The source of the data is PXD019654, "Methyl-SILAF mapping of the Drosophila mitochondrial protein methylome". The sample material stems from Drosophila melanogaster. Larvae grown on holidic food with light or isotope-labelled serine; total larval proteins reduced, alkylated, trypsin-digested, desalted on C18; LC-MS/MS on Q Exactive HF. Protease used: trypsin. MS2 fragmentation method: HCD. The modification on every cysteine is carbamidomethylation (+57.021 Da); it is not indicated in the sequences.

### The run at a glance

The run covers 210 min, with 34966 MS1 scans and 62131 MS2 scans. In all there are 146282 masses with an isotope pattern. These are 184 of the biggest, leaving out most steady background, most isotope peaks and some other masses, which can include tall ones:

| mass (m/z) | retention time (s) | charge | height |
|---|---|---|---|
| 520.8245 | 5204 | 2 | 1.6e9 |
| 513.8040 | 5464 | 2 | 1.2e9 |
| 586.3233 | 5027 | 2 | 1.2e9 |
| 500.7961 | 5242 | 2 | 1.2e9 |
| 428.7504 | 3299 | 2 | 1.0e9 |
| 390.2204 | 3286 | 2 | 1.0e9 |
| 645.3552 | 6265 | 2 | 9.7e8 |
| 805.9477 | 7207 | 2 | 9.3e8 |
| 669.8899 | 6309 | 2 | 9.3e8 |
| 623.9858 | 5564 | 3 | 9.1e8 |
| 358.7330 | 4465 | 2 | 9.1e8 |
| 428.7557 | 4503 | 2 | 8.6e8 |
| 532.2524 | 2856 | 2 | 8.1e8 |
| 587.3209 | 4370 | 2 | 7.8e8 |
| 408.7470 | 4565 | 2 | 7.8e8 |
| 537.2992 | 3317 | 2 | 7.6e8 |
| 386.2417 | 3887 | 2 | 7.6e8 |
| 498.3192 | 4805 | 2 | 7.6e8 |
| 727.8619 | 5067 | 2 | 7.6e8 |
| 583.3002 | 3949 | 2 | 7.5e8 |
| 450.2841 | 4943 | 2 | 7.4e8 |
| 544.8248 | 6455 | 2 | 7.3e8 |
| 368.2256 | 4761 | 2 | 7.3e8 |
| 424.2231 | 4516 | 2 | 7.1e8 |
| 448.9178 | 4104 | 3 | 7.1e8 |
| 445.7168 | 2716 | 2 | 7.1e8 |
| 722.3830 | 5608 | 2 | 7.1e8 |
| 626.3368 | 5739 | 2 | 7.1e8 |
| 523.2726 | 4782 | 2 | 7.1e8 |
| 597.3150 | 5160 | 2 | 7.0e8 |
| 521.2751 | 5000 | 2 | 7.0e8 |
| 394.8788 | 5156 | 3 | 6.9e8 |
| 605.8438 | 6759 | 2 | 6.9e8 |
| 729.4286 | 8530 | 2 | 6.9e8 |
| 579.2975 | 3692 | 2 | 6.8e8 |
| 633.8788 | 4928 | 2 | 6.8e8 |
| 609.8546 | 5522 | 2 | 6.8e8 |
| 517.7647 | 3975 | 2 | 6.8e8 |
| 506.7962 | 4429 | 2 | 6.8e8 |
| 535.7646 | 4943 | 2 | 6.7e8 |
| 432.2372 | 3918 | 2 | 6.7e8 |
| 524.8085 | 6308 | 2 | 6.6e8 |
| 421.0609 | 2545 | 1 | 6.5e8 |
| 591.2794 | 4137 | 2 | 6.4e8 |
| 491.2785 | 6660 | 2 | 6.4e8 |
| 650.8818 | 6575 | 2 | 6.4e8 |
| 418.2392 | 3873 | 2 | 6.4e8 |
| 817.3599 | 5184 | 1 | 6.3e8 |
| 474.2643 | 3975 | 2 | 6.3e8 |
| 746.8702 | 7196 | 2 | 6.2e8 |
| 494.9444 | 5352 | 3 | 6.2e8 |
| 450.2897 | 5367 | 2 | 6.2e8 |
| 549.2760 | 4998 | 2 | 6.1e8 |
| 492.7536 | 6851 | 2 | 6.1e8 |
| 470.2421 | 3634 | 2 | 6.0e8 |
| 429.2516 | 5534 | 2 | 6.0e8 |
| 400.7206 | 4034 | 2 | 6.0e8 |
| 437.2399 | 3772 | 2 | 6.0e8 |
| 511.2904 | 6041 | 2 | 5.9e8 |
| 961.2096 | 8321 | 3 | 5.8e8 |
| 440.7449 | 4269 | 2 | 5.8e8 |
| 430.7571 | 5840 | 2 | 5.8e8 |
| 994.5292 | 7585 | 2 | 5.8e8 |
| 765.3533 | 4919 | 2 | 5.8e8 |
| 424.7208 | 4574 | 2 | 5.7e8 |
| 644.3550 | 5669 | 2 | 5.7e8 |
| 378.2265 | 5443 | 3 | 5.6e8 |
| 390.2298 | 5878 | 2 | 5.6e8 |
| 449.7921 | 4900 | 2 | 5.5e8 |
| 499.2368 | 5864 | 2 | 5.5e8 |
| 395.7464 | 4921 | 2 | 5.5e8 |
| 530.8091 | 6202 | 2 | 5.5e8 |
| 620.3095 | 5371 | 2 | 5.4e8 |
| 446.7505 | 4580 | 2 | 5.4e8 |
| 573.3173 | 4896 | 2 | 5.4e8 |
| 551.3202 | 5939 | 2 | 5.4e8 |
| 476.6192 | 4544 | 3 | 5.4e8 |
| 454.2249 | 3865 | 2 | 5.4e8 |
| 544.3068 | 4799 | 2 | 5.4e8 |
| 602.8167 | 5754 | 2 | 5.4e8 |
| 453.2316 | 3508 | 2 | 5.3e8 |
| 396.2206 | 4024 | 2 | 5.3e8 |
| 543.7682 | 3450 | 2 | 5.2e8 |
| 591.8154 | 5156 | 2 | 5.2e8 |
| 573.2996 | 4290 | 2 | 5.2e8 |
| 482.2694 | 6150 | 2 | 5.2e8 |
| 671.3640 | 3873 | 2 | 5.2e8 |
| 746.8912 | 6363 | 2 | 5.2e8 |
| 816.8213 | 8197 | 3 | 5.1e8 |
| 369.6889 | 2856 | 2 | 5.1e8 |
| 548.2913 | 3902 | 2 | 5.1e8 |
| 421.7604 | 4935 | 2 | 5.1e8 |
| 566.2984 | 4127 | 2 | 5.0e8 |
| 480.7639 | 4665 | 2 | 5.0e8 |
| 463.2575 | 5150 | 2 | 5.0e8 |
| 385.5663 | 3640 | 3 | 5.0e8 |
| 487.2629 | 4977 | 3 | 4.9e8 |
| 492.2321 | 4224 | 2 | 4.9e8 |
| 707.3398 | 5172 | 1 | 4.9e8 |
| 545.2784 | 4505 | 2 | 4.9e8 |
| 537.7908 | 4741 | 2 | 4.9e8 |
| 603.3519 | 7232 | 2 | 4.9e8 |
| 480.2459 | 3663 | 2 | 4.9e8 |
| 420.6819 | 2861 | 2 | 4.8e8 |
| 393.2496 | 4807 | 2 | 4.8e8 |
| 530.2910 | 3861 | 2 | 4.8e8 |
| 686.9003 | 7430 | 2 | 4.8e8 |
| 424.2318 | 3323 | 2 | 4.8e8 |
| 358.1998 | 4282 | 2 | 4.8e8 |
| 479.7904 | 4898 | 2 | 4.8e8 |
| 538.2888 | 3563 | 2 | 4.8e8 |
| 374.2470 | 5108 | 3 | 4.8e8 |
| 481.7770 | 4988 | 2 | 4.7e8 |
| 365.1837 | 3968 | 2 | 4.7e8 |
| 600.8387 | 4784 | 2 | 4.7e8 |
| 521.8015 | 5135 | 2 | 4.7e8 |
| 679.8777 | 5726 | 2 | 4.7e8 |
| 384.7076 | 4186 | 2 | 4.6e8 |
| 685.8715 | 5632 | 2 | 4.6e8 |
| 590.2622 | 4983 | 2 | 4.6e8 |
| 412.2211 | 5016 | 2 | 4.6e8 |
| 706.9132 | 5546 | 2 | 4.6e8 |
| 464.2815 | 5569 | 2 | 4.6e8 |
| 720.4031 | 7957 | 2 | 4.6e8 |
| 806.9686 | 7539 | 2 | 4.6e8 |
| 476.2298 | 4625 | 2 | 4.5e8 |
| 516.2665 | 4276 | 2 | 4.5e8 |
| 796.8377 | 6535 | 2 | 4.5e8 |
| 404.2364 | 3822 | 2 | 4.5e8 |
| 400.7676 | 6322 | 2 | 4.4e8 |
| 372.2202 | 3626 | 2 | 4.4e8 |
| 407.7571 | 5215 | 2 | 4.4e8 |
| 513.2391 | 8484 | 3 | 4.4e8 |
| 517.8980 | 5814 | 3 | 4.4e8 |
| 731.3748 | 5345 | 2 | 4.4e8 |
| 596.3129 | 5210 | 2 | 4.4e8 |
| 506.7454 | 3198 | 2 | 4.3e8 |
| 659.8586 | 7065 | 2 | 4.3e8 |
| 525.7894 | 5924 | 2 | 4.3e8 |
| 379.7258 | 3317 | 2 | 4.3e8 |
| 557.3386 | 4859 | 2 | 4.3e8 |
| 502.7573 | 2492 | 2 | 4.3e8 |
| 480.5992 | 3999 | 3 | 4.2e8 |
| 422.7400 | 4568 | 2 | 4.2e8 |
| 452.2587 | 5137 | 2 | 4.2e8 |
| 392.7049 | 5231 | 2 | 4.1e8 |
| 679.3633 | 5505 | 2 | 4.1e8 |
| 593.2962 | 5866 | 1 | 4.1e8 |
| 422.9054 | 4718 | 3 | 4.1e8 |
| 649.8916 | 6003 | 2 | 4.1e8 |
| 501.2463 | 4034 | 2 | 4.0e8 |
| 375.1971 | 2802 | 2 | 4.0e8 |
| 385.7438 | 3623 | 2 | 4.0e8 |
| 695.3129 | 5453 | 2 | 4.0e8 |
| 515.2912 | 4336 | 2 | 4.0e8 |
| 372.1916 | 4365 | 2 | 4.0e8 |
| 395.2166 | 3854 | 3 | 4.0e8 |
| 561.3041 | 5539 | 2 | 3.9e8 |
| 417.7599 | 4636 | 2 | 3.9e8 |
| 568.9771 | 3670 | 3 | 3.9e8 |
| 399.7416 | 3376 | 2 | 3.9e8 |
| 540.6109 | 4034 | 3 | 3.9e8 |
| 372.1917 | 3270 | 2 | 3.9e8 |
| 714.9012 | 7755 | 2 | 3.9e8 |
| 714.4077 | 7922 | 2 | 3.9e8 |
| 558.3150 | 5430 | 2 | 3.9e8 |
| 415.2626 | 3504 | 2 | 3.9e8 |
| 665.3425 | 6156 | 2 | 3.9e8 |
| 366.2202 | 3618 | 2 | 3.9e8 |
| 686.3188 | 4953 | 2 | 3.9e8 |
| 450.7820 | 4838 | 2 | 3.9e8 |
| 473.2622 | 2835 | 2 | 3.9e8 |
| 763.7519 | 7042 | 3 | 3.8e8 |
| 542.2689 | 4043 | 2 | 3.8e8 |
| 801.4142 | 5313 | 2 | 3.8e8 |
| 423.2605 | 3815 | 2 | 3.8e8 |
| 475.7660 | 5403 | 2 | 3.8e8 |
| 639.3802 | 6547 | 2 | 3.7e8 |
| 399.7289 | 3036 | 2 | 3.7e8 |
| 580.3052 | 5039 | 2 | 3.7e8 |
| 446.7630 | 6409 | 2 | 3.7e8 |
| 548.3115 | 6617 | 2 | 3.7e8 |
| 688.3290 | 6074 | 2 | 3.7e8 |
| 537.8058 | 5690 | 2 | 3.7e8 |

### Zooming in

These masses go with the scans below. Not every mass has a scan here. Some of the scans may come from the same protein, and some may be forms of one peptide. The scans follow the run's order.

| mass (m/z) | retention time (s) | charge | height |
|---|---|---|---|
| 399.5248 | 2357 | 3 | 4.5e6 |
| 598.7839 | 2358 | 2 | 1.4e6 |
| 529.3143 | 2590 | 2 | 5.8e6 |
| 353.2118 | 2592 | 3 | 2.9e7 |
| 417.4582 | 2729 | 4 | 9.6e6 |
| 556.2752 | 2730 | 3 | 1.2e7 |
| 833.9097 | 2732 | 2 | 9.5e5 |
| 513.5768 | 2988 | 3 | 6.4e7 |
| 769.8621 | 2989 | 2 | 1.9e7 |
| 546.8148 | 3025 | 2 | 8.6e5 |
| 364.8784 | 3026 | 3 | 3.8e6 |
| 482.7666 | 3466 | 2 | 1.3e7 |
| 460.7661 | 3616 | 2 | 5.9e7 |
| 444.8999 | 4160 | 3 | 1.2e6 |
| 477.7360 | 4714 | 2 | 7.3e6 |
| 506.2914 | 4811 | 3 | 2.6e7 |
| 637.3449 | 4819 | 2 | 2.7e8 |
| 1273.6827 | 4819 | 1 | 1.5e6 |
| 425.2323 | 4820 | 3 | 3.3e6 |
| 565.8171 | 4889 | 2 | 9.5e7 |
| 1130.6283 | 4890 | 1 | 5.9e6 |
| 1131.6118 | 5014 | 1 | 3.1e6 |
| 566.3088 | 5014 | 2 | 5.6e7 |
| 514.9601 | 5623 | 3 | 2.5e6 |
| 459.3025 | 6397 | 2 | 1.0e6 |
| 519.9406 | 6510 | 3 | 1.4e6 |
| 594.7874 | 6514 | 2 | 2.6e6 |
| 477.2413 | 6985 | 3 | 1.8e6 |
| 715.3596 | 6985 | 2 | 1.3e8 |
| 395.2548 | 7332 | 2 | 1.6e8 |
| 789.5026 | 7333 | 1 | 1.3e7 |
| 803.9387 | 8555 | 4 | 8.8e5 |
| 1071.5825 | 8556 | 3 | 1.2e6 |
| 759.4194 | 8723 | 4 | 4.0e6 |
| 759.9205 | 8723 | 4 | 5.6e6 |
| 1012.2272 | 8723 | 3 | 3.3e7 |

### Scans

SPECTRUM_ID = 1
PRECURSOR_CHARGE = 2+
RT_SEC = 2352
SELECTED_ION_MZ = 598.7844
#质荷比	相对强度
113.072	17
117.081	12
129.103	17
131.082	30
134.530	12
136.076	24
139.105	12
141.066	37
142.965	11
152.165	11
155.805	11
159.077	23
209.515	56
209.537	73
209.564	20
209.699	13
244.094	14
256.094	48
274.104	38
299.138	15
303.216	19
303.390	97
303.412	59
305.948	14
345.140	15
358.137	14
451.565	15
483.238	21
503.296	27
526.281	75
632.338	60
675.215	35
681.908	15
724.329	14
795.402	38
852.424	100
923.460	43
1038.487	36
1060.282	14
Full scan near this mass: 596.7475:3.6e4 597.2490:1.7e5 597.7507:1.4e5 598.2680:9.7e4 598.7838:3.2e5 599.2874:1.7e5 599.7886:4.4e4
Identified fragments: [(852.42, "y7"), (632.34, "y5"), (256.09, "b3-H2O"), (923.46, "y8"), (274.10, "b3"), (795.40, "y6"), (141.07, "b2-H2O"), (1038.49, "y9"), (131.08, "a2"), (503.30, "y4"), (136.08, "imm Y"), (159.08, "b2"), (303.22, "y2"), (129.10, "y1-H2O"), (345.14, "b4"), (244.09, "internal DAG")]
Candidates, best first:
- GTDAGYEAERK 99%

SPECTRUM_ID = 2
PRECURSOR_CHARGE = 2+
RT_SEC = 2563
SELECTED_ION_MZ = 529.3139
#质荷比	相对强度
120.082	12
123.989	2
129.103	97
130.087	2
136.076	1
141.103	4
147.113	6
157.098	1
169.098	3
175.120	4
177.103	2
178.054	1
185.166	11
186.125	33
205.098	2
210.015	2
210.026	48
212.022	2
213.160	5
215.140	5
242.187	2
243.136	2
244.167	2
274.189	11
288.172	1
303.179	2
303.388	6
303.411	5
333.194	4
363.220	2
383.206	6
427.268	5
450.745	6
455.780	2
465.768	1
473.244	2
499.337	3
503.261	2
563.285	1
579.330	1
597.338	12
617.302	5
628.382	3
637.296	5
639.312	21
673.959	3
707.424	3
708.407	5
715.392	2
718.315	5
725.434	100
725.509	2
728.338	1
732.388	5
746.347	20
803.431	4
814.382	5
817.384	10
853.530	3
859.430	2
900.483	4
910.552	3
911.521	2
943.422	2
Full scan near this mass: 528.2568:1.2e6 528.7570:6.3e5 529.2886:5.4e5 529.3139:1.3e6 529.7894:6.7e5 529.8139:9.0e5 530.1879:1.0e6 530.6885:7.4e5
Identified fragments: [(725.43, "y6"), (129.10, "y1-H2O"), (120.08, "imm F"), (147.11, "y1"), (383.21, "internal PER"), (427.27, "y7^2"), (708.41, "y6-NH3"), (333.19, "b3"), (628.38, "y5"), (910.55, "y8"), (707.42, "y6-H2O"), (499.34, "y4"), (853.53, "y7"), (130.09, "y1-NH3"), (363.22, "y6^2"), (455.78, "y8^2"), (177.10, "a2"), (205.10, "b2"), (715.39, "b6"), (911.52, "b8"), (579.33, "internal PERPV")]
Candidates, best first:
- FGKPERPVK 99%

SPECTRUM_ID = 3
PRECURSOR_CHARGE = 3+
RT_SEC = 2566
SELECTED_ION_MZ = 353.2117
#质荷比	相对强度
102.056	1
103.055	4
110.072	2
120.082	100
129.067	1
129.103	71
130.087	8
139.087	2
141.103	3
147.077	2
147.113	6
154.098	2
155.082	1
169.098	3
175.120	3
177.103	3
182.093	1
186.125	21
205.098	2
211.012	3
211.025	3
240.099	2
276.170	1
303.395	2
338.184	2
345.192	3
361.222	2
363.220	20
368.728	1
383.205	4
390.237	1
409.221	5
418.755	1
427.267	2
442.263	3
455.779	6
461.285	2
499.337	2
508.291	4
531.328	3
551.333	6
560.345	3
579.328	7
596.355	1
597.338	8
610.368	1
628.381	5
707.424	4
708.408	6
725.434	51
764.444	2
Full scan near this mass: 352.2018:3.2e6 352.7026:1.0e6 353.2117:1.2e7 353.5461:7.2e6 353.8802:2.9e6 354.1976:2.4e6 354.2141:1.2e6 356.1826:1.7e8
Same neutral mass as scan 2, at another charge and at about the same time. The peaks in common include that scan's b2, y1, y4, y5, y6, y6^2, y7^2 and y8^2.
Identified fragments: [(120.08, "imm F"), (129.10, "y1-H2O"), (725.43, "y6"), (186.13, "internal GK"), (363.22, "y6^2"), (130.09, "y1-NH3"), (579.33, "internal PERPV"), (147.11, "y1"), (708.41, "y6-NH3"), (455.78, "y8^2"), (628.38, "y5"), (383.21, "internal PER"), (707.42, "y6-H2O"), (177.10, "a2"), (499.34, "y4"), (427.27, "y7^2"), (205.10, "b2"), (610.37, "y5-H2O"), (418.76, "y7-NH3^2"), (102.06, "imm E")]
Candidates, best first:
- FGKPERPVK 99%

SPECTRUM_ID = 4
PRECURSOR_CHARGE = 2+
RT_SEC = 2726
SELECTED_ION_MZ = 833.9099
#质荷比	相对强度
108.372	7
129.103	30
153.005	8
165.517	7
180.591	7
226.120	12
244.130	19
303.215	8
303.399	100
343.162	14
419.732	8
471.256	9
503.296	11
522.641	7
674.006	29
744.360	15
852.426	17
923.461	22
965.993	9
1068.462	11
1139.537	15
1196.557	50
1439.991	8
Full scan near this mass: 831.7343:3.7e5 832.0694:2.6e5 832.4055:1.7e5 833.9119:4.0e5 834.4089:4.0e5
Compared with scan 1, this peptide measures about 470.25 Da heavier. The peaks in common include that scan's y2, y4, y7 and y8. Moved by the same mass: that scan's b3 to 744.36 (b8 here).
Identified fragments: [(1196.56, "y11"), (129.10, "y1-H2O"), (923.46, "y8"), (852.43, "y7"), (744.36, "b8"), (1139.54, "y10"), (343.16, "b4"), (503.30, "y4"), (471.26, "b5"), (303.22, "y2")]
Candidates, best first:
- AGVDKGTDAGYEAERK 90%

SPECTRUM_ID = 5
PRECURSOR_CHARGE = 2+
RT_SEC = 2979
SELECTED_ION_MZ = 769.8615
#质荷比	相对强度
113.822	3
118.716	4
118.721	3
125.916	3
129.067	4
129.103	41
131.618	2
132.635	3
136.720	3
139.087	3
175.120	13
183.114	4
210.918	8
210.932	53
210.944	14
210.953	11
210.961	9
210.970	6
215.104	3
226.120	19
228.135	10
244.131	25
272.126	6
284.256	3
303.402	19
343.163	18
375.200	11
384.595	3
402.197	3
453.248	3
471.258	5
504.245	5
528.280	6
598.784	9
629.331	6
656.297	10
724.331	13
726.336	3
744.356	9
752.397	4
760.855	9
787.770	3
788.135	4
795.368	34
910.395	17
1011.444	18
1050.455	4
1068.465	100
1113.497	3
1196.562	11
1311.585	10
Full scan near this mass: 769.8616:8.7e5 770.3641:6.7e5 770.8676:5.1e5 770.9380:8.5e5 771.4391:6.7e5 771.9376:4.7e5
Compared with scan 4, this peptide measures about 128.10 Da lighter. The peaks in common include scan 4's b4, b5 and b8. Moved by the same mass: scan 4's y2 to 175.12 (y1 here), y4 to 375.20 (y3 here), y7 to 724.33 (y6 here), y8 to 795.37 (y7 here), y10 to 1011.44 (y9 here).
Identified fragments: [(1068.47, "y10"), (795.37, "y7"), (244.13, "internal DK"), (1011.44, "y9"), (343.16, "b4"), (910.40, "y8"), (175.12, "y1"), (724.33, "y6"), (375.20, "y3"), (1196.56, "y11"), (656.30, "y12^2"), (228.14, "b3"), (1311.59, "y12"), (598.78, "y11^2"), (744.36, "b8"), (760.86, "precursor-H2O^2"), (629.33, "b7"), (272.13, "internal GVD"), (528.28, "b6"), (471.26, "b5"), (504.25, "y4"), (129.07, "b2"), (1050.46, "y10-H2O"), (453.25, "b5-H2O"), (402.20, "internal DKGT"), (215.10, "internal VD")]
Candidates, best first:
- AGVDKGTDAGYEAER 99%

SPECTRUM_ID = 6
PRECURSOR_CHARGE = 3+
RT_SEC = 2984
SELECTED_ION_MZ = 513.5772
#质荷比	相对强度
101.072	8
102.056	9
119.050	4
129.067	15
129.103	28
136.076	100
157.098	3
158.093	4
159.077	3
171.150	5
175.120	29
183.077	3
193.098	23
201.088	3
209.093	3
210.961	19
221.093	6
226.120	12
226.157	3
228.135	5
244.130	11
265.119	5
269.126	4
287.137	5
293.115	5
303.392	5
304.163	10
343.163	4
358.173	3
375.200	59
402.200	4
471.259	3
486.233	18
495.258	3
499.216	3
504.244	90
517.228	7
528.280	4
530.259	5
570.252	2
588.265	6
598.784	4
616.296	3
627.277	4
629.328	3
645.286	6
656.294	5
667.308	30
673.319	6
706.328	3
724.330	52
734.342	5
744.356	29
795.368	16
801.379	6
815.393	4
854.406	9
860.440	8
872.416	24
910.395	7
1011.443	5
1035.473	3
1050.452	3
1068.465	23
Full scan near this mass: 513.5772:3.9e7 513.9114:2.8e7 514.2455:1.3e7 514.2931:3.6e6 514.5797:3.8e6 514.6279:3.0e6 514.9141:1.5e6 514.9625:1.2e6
Same neutral mass as scan 5, in a different charge state and at about the same time. The peaks in common include that scan's y4, y6, y7, y8, y9, y10, y11^2 and y12^2.
Identified fragments: [(136.08, "imm Y"), (504.24, "y4"), (375.20, "y3"), (724.33, "y6"), (667.31, "y5"), (175.12, "y1"), (744.36, "b8"), (129.10, "internal GV-CO"), (872.42, "b10"), (1068.47, "y10"), (193.10, "internal GY-CO"), (486.23, "y4-H2O"), (795.37, "y7"), (129.07, "b2"), (244.13, "internal DK"), (304.16, "y2"), (854.41, "b10-H2O"), (102.06, "imm E"), (101.07, "a2"), (910.40, "y8"), (221.09, "internal GY"), (734.34, "y14^2"), (265.12, "internal YE-CO"), (1011.44, "y9"), (287.14, "y2-NH3"), (293.12, "internal YE"), (656.29, "y12^2"), (228.14, "b3"), (598.78, "y11^2"), (815.39, "b9"), (528.28, "b6"), (402.20, "internal DKGT"), (158.09, "y1-NH3"), (343.16, "b4"), (471.26, "b5"), (629.33, "b7"), (183.08, "internal EA-H2O"), (358.17, "y3-NH3"), (201.09, "internal EA"), (159.08, "internal GT"), (1050.45, "y10-H2O"), (157.10, "internal GV"), (1035.47, "b11")]
Candidates, best first:
- AGVDKGTDAGYEAER 99%

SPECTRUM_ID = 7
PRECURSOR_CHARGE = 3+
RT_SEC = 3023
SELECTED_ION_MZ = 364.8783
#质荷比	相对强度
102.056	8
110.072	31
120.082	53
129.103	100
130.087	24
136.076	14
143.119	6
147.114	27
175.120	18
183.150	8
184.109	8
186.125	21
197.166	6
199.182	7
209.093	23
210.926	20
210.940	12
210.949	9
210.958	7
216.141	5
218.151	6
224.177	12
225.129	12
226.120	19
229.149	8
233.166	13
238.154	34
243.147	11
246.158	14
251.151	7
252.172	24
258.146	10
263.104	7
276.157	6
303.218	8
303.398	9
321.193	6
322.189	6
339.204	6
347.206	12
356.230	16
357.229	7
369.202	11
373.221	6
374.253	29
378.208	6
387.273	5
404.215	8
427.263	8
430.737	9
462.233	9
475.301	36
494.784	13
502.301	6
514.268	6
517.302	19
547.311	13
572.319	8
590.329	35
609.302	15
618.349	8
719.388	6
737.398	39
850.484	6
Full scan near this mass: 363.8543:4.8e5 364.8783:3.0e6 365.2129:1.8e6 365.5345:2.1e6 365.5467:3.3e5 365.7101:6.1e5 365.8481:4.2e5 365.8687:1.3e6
Identified fragments: [(129.10, "y1-H2O"), (120.08, "imm F"), (737.40, "y6"), (475.30, "y4"), (590.33, "y5"), (238.15, "y4^2"), (374.25, "y3"), (147.11, "y1"), (130.09, "y1-NH3"), (226.12, "b2-NH3"), (356.23, "b3"), (243.15, "b2"), (369.20, "y6^2"), (572.32, "y5-H2O"), (303.22, "y2"), (229.15, "y4-H2O^2"), (357.23, "y3-NH3"), (263.10, "internal FD"), (850.48, "y7"), (719.39, "y6-H2O"), (339.20, "b3-NH3")]
Candidates, best first:
- NKIFDTARK 99%

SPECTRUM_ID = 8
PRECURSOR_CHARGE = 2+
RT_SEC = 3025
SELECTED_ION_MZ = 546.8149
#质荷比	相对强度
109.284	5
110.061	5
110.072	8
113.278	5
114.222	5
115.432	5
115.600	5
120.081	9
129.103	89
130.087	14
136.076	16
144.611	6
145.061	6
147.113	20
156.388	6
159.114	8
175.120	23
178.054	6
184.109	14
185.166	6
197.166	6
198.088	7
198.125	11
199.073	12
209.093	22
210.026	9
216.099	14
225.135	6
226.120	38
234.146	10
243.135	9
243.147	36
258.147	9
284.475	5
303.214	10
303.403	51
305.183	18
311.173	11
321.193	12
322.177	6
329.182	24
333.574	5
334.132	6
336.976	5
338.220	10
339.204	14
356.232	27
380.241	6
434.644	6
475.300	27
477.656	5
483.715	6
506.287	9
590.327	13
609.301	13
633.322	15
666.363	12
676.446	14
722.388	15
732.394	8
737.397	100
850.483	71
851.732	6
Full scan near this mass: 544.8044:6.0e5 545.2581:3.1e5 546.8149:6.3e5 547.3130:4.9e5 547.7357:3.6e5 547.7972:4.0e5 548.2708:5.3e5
The same neutral mass as scan 7, at another charge and at about the same time. Recurring here: that scan's b2, b3, y1, y2, y4, y5, y6 and y7.
Identified fragments: [(737.40, "y6"), (129.10, "y1-H2O"), (850.48, "y7"), (226.12, "b2-NH3"), (243.15, "b2"), (356.23, "b3"), (475.30, "y4"), (147.11, "y1"), (130.09, "y1-NH3"), (339.20, "b3-NH3"), (590.33, "y5"), (303.21, "y2"), (338.22, "b3-H2O"), (120.08, "imm F"), (225.14, "b2-H2O")]
Candidates, best first:
- NKIFDTARK 99%

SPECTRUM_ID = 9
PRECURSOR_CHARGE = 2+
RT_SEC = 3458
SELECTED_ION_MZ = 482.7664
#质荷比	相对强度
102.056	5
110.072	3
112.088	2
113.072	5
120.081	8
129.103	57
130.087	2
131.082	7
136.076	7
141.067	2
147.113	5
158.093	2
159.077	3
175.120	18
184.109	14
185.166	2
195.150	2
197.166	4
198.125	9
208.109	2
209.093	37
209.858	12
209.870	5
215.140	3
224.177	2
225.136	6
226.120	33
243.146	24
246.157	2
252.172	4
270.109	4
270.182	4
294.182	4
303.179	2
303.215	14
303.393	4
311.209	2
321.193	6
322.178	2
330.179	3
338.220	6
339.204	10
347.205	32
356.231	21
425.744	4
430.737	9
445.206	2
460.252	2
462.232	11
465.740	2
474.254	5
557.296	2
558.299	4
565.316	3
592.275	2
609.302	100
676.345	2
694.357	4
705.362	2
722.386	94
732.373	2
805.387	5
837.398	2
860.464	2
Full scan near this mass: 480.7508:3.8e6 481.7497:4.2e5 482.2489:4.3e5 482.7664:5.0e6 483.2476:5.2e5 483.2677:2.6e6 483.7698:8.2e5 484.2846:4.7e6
Against scan 7, this peptide measures about 128.09 Da lighter. The peaks in common include that scan's b2 and b3. Moved by the same mass: that scan's y2 to 175.12 (y1 here), y3 to 246.16 (y2 here), y4 to 347.21 (y3 here), y5 to 462.23 (y4 here), y6 to 609.30 (y5 here).
Identified fragments: [(609.30, "y5"), (722.39, "y6"), (226.12, "b2-NH3"), (347.21, "y3"), (243.15, "b2"), (356.23, "b3"), (175.12, "y1"), (462.23, "y4"), (339.20, "b3-NH3"), (120.08, "imm F"), (338.22, "b3-H2O"), (225.14, "b2-H2O"), (474.25, "precursor-NH3^2"), (425.74, "y7^2"), (330.18, "y3-NH3"), (592.28, "y5-NH3"), (158.09, "y1-NH3"), (445.21, "y4-NH3"), (705.36, "y6-NH3"), (246.16, "y2"), (112.09, "imm R-NH3")]
Candidates, best first:
- NKIFDTAR 99%

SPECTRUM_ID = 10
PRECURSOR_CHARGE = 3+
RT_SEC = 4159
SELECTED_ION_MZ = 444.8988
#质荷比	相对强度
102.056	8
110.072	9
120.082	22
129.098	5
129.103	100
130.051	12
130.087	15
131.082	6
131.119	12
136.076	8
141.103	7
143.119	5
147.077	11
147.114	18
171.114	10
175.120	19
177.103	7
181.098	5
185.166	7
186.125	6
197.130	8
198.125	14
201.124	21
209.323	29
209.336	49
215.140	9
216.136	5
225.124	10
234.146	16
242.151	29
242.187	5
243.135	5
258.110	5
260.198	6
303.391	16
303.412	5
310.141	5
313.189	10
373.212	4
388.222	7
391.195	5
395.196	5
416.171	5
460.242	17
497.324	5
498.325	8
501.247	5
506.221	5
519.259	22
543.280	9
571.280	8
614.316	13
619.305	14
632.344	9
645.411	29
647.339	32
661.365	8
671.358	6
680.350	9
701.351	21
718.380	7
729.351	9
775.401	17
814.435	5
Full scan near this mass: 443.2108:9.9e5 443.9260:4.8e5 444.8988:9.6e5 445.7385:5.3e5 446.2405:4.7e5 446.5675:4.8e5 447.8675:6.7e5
Identified fragments: [(129.10, "y1-H2O"), (519.26, "b5"), (120.08, "imm F"), (701.35, "y7"), (147.11, "y1"), (460.24, "y4"), (234.15, "y2"), (130.09, "y1-NH3"), (614.32, "y6"), (543.28, "y5"), (632.34, "b6"), (102.06, "imm E"), (186.13, "b2"), (814.44, "y8"), (310.14, "internal T(-h2o)PE"), (216.14, "y2-H2O"), (501.25, "b5-H2O")]
Candidates, best first:
- KGFGELSAT(-h2o)PESK 85%

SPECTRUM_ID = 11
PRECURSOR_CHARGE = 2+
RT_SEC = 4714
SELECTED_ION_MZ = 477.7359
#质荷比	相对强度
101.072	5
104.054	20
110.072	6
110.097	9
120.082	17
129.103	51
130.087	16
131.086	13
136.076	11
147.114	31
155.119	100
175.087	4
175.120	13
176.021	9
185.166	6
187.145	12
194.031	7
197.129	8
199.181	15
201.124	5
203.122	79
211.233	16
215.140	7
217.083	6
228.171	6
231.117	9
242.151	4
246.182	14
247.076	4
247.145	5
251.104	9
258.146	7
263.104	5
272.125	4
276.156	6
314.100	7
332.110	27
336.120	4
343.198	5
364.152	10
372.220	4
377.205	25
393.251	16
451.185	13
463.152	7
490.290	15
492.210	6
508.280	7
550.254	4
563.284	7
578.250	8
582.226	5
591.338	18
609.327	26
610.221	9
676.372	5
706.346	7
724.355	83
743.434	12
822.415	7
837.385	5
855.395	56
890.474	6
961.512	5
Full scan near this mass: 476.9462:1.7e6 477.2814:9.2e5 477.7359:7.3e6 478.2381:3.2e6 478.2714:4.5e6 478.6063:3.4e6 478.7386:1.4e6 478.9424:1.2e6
Identified fragments: [(724.36, "y6"), (203.12, "a2"), (855.40, "y7"), (129.10, "y1-H2O"), (147.11, "y1"), (332.11, "internal DTD"), (609.33, "y5"), (104.05, "imm M"), (120.08, "imm F"), (130.09, "y1-NH3"), (393.25, "y3"), (246.18, "y2"), (364.15, "internal TDF"), (231.12, "b2"), (314.10, "internal DTD-H2O"), (706.35, "y6-H2O"), (463.15, "internal MDTD"), (508.28, "y4"), (228.17, "y2-H2O"), (217.08, "internal DT"), (837.39, "y7-H2O"), (263.10, "internal DF"), (247.15, "internal FV"), (247.08, "internal MD")]
Candidates, best first:
- VMDTDFVK 99%

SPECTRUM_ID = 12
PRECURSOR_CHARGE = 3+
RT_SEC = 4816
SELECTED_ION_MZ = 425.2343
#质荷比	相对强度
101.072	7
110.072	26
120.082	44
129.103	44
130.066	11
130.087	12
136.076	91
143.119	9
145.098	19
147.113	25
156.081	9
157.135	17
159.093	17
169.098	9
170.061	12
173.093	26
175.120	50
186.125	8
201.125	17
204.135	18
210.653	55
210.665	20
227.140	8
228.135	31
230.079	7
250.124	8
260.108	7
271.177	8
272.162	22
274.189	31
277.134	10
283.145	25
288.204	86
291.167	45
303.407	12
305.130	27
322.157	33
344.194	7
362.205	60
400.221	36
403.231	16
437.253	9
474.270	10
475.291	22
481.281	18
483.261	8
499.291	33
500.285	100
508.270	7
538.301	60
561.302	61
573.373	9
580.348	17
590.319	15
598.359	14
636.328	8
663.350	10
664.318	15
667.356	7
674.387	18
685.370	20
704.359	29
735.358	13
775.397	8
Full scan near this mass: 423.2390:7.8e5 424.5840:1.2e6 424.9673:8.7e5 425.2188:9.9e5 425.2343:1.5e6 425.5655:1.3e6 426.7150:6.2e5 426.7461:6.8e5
Identified fragments: [(362.21, "y4"), (291.17, "y3"), (129.10, "y1-H2O"), (400.22, "b4"), (499.29, "b5"), (704.36, "y7"), (173.09, "b2"), (147.11, "y1"), (272.16, "b3"), (475.29, "y5"), (145.10, "a2"), (204.14, "y2"), (481.28, "b5-H2O"), (590.32, "y6"), (130.09, "y1-NH3"), (186.13, "y2-H2O"), (775.40, "y8"), (101.07, "imm Q"), (344.19, "y4-H2O")]
Candidates, best first:
- TAVQVANDLASGK 90%

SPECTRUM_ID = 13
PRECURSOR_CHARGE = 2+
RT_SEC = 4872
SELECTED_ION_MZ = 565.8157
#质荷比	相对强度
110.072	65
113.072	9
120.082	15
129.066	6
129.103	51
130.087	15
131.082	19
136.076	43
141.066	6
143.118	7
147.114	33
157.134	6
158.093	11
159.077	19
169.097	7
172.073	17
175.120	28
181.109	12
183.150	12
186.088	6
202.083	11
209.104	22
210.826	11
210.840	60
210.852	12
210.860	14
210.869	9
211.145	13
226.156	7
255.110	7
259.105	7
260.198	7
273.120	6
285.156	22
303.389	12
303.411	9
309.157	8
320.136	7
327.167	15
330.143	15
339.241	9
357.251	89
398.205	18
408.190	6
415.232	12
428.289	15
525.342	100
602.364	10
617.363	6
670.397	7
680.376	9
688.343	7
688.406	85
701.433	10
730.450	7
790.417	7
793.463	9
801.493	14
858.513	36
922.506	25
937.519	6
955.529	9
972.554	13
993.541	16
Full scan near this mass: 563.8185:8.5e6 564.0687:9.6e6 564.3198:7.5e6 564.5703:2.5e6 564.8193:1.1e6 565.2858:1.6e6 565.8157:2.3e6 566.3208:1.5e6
Identified fragments: [(525.34, "y5"), (357.25, "y3"), (688.41, "y6"), (129.10, "y1-H2O"), (136.08, "imm Y"), (858.51, "y8"), (147.11, "y1"), (285.16, "internal NGL"), (159.08, "b2"), (131.08, "a2"), (172.07, "internal NG"), (330.14, "b4"), (130.09, "y1-NH3"), (428.29, "y4"), (801.49, "y7"), (972.55, "y9"), (211.15, "internal PL"), (183.15, "internal PL-CO"), (202.08, "internal SN"), (339.24, "y3-H2O"), (955.53, "y9-NH3"), (255.11, "b3-H2O"), (260.20, "y2"), (259.11, "internal SNG"), (169.10, "internal PA"), (273.12, "b3"), (141.07, "b2-H2O")]
Candidates, best first:
- ASNGLYPAPLK 99%

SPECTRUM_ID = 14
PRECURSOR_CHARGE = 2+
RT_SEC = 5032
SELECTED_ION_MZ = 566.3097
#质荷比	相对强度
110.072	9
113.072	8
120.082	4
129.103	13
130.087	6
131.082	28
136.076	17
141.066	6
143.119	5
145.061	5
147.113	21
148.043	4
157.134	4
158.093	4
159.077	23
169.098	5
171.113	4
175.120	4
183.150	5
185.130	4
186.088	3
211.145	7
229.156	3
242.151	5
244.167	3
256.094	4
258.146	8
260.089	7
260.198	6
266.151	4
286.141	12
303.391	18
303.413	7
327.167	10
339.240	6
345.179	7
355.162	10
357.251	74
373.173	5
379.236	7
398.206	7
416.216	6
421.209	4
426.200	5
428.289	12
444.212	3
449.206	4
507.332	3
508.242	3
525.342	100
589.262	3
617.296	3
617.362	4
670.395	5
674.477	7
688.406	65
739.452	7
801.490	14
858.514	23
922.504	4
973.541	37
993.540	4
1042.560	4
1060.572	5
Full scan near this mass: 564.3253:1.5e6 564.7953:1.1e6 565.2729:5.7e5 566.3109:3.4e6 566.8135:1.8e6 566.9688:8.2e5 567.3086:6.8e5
Against scan 13, this peptide measures about 0.99 Da heavier. Shared peaks include that scan's y1, y2, y3, y4, y5, y6, y7 and y8. Shifted by that mass: that scan's y9 to 973.54.
Identified fragments: [(525.34, "y5"), (357.25, "y3"), (688.41, "y6"), (973.54, "y9"), (131.08, "a2"), (159.08, "b2"), (858.51, "y8"), (147.11, "y1"), (136.08, "imm Y"), (801.49, "y7"), (129.10, "y1-H2O"), (286.14, "internal N(deam)GL"), (428.29, "y4"), (211.15, "internal PL"), (379.24, "internal PAPL"), (260.09, "internal SN(deam)G"), (260.20, "y2"), (130.09, "y1-NH3"), (141.07, "b2-H2O"), (416.22, "a5"), (339.24, "y3-H2O"), (183.15, "internal PL-CO"), (169.10, "internal PA"), (426.20, "b5-H2O"), (373.17, "internal SN(deam)GL"), (143.12, "internal GL-CO"), (1060.57, "y10"), (171.11, "internal GL"), (266.15, "internal PAP"), (1042.56, "y10-H2O"), (256.09, "b3-H2O"), (449.21, "internal N(deam)GLY"), (444.21, "b5"), (589.26, "b6-H2O")]
Candidates, best first:
- ASN(deam)GLYPAPLK 99%

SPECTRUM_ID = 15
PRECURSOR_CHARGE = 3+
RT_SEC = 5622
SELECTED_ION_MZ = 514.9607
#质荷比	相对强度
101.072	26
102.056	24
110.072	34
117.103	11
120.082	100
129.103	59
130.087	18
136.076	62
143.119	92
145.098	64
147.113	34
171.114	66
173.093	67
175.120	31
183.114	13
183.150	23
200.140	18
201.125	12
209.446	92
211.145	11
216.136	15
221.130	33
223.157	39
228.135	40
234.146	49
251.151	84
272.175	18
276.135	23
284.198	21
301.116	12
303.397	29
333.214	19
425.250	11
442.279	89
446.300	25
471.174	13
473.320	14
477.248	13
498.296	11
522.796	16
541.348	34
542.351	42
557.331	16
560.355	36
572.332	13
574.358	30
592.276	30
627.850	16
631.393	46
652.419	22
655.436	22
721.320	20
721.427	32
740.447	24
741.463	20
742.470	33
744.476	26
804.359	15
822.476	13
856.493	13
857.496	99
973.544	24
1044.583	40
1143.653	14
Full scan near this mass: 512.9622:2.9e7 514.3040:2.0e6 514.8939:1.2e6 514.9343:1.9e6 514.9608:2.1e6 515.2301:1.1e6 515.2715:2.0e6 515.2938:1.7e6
Against scan 12, this peptide measures about 269.18 Da heavier. Shared peaks include scan 12's b2. Shifted by that mass: that scan's y2 to 473.32 (y4 here), y3 to 560.36 (y5 here), y4 to 631.39 (y6 here), y5 to 744.48 (y7 here), y7 to 973.54 (y9 here).
Identified fragments: [(173.09, "b2"), (145.10, "a2"), (631.39, "y6"), (1044.58, "y10"), (560.36, "y5"), (175.12, "y1"), (744.48, "y7"), (101.07, "imm Q"), (973.54, "y9"), (200.14, "y3-NH3^2"), (522.80, "y10^2"), (627.85, "y12-NH3^2"), (1143.65, "y11"), (473.32, "y4"), (572.33, "y11^2"), (301.12, "internal AND")]
Candidates, best first:
- TAVQVANDLASGKLR 99%
Probably mixed in: HLPEDETFQLVSK/3 at m/z 514.93, with y1 147.11, y2 234.15, b2 251.15, y3 333.21, y4 446.30, b4 477.25, y5 574.36, b5 592.28, b6 721.32, y6 721.43, y7 822.48

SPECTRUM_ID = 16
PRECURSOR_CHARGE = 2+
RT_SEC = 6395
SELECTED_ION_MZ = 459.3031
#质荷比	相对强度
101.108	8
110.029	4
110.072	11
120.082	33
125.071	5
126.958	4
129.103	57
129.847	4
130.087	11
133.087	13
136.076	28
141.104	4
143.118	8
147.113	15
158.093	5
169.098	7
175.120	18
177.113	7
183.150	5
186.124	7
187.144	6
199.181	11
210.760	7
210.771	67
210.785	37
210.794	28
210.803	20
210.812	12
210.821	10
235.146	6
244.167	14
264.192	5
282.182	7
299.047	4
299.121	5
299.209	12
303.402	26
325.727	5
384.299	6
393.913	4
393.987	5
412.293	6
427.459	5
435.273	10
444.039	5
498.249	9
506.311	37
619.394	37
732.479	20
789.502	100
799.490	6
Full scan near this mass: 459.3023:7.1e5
Identified fragments: [(789.50, "y7"), (506.31, "y4"), (619.39, "y5"), (120.08, "imm F"), (732.48, "y6"), (175.12, "y1"), (299.21, "b3"), (435.27, "y3"), (101.11, "a1"), (186.12, "b2"), (169.10, "b2-NH3"), (282.18, "b3-NH3"), (384.30, "a4"), (412.29, "b4"), (158.09, "y1-NH3")]
Candidates, best first:
- KGLIALFR 99%

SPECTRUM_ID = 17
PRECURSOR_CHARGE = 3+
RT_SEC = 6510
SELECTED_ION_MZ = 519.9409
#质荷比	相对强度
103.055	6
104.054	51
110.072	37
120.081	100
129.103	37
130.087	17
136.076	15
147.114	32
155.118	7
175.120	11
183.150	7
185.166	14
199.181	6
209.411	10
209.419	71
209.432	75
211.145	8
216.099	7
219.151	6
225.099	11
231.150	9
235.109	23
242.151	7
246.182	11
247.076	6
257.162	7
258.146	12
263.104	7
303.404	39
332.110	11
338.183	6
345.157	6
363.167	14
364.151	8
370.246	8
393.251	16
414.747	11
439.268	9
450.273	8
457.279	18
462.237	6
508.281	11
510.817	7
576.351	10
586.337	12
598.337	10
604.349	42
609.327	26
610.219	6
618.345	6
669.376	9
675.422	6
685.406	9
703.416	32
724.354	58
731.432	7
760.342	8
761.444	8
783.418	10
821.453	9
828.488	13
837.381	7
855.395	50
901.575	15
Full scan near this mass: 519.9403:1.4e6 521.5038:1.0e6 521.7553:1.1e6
Compared with scan 11, the neutral mass is about 603.34 Da heavier. The peaks in common include scan 11's y1, y2, y3, y4, y5, y6 and y7.
Identified fragments: [(120.08, "imm F"), (724.35, "y6"), (104.05, "imm M"), (855.40, "y7"), (604.35, "b5"), (129.10, "y1-H2O"), (147.11, "y1"), (703.42, "b6"), (609.33, "y5"), (235.11, "internal SF"), (457.28, "b4"), (130.09, "y1-NH3"), (393.25, "y3"), (363.17, "internal QSF"), (586.34, "b5-H2O"), (246.18, "y2"), (508.28, "y4"), (332.11, "internal DTD"), (576.35, "a5"), (685.41, "b6-H2O"), (439.27, "b4-H2O"), (370.25, "b3"), (364.15, "internal TDF"), (263.10, "internal DF"), (242.15, "internal IQ"), (216.10, "internal QS"), (837.38, "y7-H2O"), (247.08, "internal MD"), (462.24, "internal QSFV"), (345.16, "internal QSF-H2O"), (675.42, "a6")]
Candidates, best first:
- KIQSFVMDTDFVK 99%

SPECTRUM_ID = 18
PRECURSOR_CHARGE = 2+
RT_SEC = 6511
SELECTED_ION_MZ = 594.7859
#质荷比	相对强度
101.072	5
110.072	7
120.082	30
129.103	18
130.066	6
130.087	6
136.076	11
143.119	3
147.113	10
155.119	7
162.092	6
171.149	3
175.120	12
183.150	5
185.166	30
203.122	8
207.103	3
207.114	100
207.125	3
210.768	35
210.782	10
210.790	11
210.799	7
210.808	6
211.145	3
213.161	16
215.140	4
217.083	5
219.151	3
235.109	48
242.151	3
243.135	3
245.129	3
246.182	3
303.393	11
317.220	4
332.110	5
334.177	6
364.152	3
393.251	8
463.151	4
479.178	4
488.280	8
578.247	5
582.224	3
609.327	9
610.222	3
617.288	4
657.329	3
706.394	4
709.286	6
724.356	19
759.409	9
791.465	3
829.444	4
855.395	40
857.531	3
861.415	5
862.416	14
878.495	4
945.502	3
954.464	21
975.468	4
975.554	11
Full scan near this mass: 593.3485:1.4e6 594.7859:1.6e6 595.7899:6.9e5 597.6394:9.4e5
Against scan 11, this peptide measures about 234.10 Da heavier. Recurring here: that scan's y1, y2, y3, y5, y6 and y7.
Identified fragments: [(207.11, "a2"), (235.11, "b2"), (855.40, "y7"), (120.08, "imm F"), (954.46, "y8"), (724.36, "y6"), (129.10, "y1-H2O"), (147.11, "y1"), (609.33, "y5"), (393.25, "y3"), (130.09, "y1-NH3"), (334.18, "b3"), (332.11, "internal DTD"), (217.08, "internal DT"), (479.18, "internal DTDF"), (463.15, "internal MDTD"), (364.15, "internal TDF"), (246.18, "y2")]
Candidates, best first:
- SFVMDTDFVK 99%

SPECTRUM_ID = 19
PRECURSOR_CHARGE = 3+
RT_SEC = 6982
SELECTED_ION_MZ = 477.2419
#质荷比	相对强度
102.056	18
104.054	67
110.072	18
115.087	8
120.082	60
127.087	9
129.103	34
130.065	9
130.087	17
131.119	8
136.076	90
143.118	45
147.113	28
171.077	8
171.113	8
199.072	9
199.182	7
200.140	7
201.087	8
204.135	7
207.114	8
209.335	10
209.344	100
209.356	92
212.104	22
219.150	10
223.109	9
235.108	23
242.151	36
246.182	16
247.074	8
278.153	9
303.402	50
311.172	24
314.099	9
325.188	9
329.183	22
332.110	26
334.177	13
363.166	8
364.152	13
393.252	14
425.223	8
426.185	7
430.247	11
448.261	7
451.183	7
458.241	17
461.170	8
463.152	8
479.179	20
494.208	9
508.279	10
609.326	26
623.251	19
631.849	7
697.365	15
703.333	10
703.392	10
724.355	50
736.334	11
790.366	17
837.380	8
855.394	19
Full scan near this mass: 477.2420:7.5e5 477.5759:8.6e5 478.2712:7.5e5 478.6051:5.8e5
Compared with scan 17, the neutral mass is about 128.10 Da lighter. Recurring here: scan 17's y1, y2, y3, y4, y5, y6 and y7. Moved by the same mass: scan 17's b3 to 242.15 (b2 here), b4 to 329.18 (b3 here).
Identified fragments: [(104.05, "imm M"), (120.08, "imm F"), (724.36, "y6"), (242.15, "b2"), (129.10, "y1-H2O"), (147.11, "y1"), (609.33, "y5"), (332.11, "internal DTD"), (311.17, "b3-H2O"), (329.18, "b3"), (479.18, "internal DTDF"), (855.39, "y7"), (130.09, "y1-NH3"), (458.24, "b4-H2O"), (246.18, "y2"), (393.25, "y3"), (334.18, "internal SFV"), (364.15, "internal TDF"), (508.28, "y4"), (314.10, "internal DTD-H2O"), (837.38, "y7-H2O"), (463.15, "internal MDTD"), (363.17, "internal QSF")]
Candidates, best first:
- IQSFVMDTDFVK 99%

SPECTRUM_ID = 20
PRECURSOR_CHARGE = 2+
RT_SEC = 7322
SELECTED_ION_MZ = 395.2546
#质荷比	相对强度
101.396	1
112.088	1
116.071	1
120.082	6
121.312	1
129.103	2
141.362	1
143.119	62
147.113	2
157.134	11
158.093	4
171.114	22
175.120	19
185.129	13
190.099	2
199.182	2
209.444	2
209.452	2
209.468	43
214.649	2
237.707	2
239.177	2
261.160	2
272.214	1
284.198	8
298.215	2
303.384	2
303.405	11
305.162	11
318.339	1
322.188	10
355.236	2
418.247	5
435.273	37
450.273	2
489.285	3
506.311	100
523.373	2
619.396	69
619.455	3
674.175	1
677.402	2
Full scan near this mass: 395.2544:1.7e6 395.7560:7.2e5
Against scan 16, this peptide measures about 128.10 Da lighter. The peaks in common include that scan's y1, y3, y4 and y5. Moved by the same mass: that scan's b3 to 171.11 (b2 here), b4 to 284.20 (b3 here).
Identified fragments: [(506.31, "y4"), (619.40, "y5"), (143.12, "a2"), (435.27, "y3"), (171.11, "b2"), (175.12, "y1"), (185.13, "internal IA"), (305.16, "y2-NH3"), (157.13, "internal IA-CO"), (322.19, "y2"), (284.20, "b3"), (120.08, "imm F"), (418.25, "y3-NH3"), (158.09, "y1-NH3"), (489.29, "y4-NH3"), (298.22, "internal LIA"), (261.16, "internal LF"), (355.24, "b4"), (112.09, "imm R-NH3")]
Candidates, best first:
- GLIALFR 99%

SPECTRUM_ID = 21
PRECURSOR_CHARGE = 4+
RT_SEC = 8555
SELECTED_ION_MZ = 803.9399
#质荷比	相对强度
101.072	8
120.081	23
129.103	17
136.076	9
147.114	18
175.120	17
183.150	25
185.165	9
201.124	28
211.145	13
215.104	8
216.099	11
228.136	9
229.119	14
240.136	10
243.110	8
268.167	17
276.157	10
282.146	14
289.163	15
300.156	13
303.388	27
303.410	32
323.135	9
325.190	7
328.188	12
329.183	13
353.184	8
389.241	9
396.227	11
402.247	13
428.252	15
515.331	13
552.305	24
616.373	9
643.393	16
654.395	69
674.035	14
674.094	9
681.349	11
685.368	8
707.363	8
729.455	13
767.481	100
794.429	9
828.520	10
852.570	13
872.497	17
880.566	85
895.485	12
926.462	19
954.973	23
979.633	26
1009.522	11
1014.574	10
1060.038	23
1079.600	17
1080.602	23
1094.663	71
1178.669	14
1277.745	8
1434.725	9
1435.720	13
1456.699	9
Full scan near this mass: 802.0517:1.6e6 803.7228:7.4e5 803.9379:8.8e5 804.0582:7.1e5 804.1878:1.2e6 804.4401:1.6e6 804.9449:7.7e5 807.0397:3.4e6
Identified fragments: [(767.48, "b7"), (880.57, "b8"), (1094.66, "b10"), (654.40, "b6"), (201.12, "internal DL-CO"), (979.63, "b9"), (183.15, "internal PL-CO"), (552.31, "y4"), (1060.04, "y19^2"), (954.97, "y17^2"), (926.46, "y16^2"), (147.11, "y1"), (268.17, "internal PLG"), (129.10, "y1-H2O"), (229.12, "internal DL"), (852.57, "a8"), (211.15, "internal PL"), (329.18, "internal NTI"), (328.19, "internal IVD"), (895.49, "y7"), (216.10, "internal NT"), (396.23, "internal PGLQ"), (681.35, "y5"), (1009.52, "y8"), (276.16, "y2"), (1456.70, "y12"), (794.43, "y6"), (136.08, "imm Y"), (389.24, "y3"), (101.07, "imm Q"), (215.10, "internal VD"), (243.11, "internal QN"), (325.19, "internal LGPG")]
Candidates, best first:
- RLGIVDLLVDPLGPGLQPAEQNTIEYLEK and a sodium ion in place of a proton (+21.982 Da), position not fixed by the fragments 90%

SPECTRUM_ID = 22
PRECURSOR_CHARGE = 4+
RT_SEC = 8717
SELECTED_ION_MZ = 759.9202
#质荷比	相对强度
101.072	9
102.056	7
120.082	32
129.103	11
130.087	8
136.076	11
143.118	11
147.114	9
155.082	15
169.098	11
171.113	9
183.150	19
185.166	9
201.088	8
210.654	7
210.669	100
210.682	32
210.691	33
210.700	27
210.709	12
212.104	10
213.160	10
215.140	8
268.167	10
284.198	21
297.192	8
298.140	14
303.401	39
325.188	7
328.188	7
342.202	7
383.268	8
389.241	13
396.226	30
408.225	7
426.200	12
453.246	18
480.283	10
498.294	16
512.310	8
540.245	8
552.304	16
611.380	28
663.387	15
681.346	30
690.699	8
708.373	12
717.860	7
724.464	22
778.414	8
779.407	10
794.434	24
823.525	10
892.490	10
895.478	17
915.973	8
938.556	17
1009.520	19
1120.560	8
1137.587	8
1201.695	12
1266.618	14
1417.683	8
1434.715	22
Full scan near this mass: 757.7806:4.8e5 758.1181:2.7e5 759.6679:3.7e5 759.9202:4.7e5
Identified fragments: [(396.23, "internal PGLQ"), (681.35, "y5"), (611.38, "b6"), (794.43, "y6"), (1434.72, "y12"), (724.46, "b7"), (284.20, "b3"), (1009.52, "y8"), (895.48, "y7"), (938.56, "b9"), (498.29, "b5"), (552.30, "y4"), (1266.62, "y10"), (298.14, "internal PAE"), (389.24, "y3"), (426.20, "internal QPAE"), (143.12, "a2"), (136.08, "imm Y"), (129.10, "y1-H2O"), (823.53, "b8"), (212.10, "internal GPG"), (268.17, "internal PLG"), (480.28, "b5-H2O"), (171.11, "b2"), (147.11, "y1"), (101.07, "imm Q"), (1120.56, "y9-NH3"), (1137.59, "y9"), (130.09, "y1-NH3"), (1417.68, "y12-NH3"), (383.27, "b4"), (540.25, "internal PAEQN"), (342.20, "internal DLL"), (328.19, "internal IVD"), (717.86, "y12^2"), (102.06, "imm E"), (325.19, "internal LGPG")]
Candidates, best first:
- LGIVDLLVDPLGPGLQPAEQNTIEYLEK picked at isotope +2 98%

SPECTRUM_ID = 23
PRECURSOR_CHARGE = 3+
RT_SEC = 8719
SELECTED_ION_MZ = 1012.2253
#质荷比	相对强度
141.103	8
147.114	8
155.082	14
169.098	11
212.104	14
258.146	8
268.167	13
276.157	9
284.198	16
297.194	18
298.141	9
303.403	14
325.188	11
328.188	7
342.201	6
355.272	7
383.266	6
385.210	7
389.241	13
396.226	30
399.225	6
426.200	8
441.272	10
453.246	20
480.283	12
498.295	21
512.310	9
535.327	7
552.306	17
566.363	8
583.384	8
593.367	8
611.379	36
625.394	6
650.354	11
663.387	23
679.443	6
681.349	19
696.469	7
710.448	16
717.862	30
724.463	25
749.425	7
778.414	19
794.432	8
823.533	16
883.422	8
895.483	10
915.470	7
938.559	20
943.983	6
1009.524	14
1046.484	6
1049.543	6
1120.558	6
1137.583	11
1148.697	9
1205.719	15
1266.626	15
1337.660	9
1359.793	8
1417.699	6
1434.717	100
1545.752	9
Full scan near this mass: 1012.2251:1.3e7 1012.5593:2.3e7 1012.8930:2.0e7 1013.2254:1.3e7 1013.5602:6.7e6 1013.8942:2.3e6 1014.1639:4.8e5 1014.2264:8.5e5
Relative to scan 21, the neutral mass is about 178.08 Da lighter. Recurring here: that scan's y1, y2, y3, y4, y5, y6, y7 and y8.
Identified fragments: [(1434.72, "y12"), (611.38, "b6"), (396.23, "internal PGLQ"), (717.86, "y12^2"), (724.46, "b7"), (498.30, "b5"), (938.56, "b9"), (681.35, "y5"), (552.31, "y4"), (823.53, "b8"), (284.20, "b3"), (1205.72, "b12"), (1266.63, "y10"), (1009.52, "y8"), (212.10, "internal GPG"), (155.08, "internal GP"), (268.17, "internal PLG"), (389.24, "y3"), (480.28, "b5-H2O"), (325.19, "internal LGPG"), (169.10, "internal PA"), (1137.58, "y9"), (895.48, "y7"), (441.27, "internal IVDL"), (276.16, "y2"), (1337.66, "y11"), (1545.75, "y13-NH3"), (298.14, "internal PAE"), (1148.70, "b11"), (258.15, "y2-H2O"), (1359.79, "b14"), (426.20, "internal QPAE"), (794.43, "y6"), (147.11, "y1"), (593.37, "b6-H2O"), (583.38, "a6"), (141.10, "internal PA-CO"), (696.47, "a7"), (535.33, "internal PLGPGL"), (328.19, "internal IVD"), (385.21, "internal GIVD"), (915.47, "y16^2"), (355.27, "a4"), (1120.56, "y9-NH3"), (383.27, "b4"), (943.98, "y17^2"), (1417.70, "y12-NH3")]
Candidates, best first:
- LGIVDLLVDPLGPGLQPAEQNTIEYLEK 99%

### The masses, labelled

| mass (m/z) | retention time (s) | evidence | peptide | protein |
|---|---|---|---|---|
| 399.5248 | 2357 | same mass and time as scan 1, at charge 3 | GTDAGYEAERK | Mtpalpha |
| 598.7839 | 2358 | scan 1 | GTDAGYEAERK | Mtpalpha |
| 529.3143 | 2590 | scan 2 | FGKPERPVK | Mtpalpha |
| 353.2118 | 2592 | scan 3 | FGKPERPVK | Mtpalpha |
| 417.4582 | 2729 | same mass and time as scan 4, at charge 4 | AGVDKGTDAGYEAERK | Mtpalpha |
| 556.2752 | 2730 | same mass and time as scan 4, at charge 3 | AGVDKGTDAGYEAERK | Mtpalpha |
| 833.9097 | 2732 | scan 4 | AGVDKGTDAGYEAERK | Mtpalpha |
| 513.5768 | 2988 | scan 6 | AGVDKGTDAGYEAER | Mtpalpha |
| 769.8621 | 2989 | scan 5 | AGVDKGTDAGYEAER | Mtpalpha |
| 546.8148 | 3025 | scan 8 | NKIFDTARK | Mtpalpha |
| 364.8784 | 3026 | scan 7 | NKIFDTARK | Mtpalpha |
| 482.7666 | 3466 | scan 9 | NKIFDTAR | Mtpalpha |
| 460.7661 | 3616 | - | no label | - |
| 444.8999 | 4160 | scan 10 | KGFGELSAT(-h2o)PESK | Mtpalpha |
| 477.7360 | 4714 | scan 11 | VMDTDFVK | Mtpalpha |
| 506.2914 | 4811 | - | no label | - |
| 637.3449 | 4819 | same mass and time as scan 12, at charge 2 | TAVQVANDLASGK | Mtpalpha |
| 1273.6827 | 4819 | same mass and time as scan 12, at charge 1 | TAVQVANDLASGK | Mtpalpha |
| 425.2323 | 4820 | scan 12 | TAVQVANDLASGK | Mtpalpha |
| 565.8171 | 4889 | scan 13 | ASNGLYPAPLK | Mtpalpha |
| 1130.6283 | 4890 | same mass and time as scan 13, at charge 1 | ASNGLYPAPLK | Mtpalpha |
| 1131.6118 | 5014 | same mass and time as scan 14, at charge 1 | ASN(deam)GLYPAPLK | Mtpalpha |
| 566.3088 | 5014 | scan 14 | ASN(deam)GLYPAPLK | Mtpalpha |
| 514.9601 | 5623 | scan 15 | TAVQVANDLASGKLR | Mtpalpha |
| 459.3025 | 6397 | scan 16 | KGLIALFR | Mtpalpha |
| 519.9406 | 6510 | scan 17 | KIQSFVMDTDFVK | Mtpalpha |
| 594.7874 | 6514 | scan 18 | SFVMDTDFVK | Mtpalpha |
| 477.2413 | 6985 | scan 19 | IQSFVMDTDFVK | Mtpalpha |
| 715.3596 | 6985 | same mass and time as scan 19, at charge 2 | IQSFVMDTDFVK | Mtpalpha |
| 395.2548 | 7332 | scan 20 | GLIALFR | Mtpalpha |
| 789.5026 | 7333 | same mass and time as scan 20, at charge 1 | GLIALFR | Mtpalpha |
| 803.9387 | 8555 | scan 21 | RLGIVDLLVDPLGPGLQPAEQNTIEYLEK and a sodium ion in place of a proton (+21.982 Da), position not fixed by the fragments | Mtpalpha |
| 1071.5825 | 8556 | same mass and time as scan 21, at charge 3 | RLGIVDLLVDPLGPGLQPAEQNTIEYLEK with a sodium ion in place of a proton (+21.982 Da) (unlocalised) | Mtpalpha |
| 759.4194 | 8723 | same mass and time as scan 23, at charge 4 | LGIVDLLVDPLGPGLQPAEQNTIEYLEK | Mtpalpha |
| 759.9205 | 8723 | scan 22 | LGIVDLLVDPLGPGLQPAEQNTIEYLEK picked at isotope +2 | Mtpalpha |
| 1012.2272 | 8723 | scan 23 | LGIVDLLVDPLGPGLQPAEQNTIEYLEK | Mtpalpha |

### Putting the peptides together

- Scans 1, 2, 3, 4, 5, 6, 7, 8, 9, 10, 11, 12, 13, 14, 15, 16, 17, 18, 19, 20, 21, 22 and 23: 18 peptides of Trifunctional enzyme subunit alpha, mitochondrial (Mtpalpha, Q9V397). These scans cover residues 225-268, 279-300, 305-315, 322-356 and 366-374 of its 783 residues.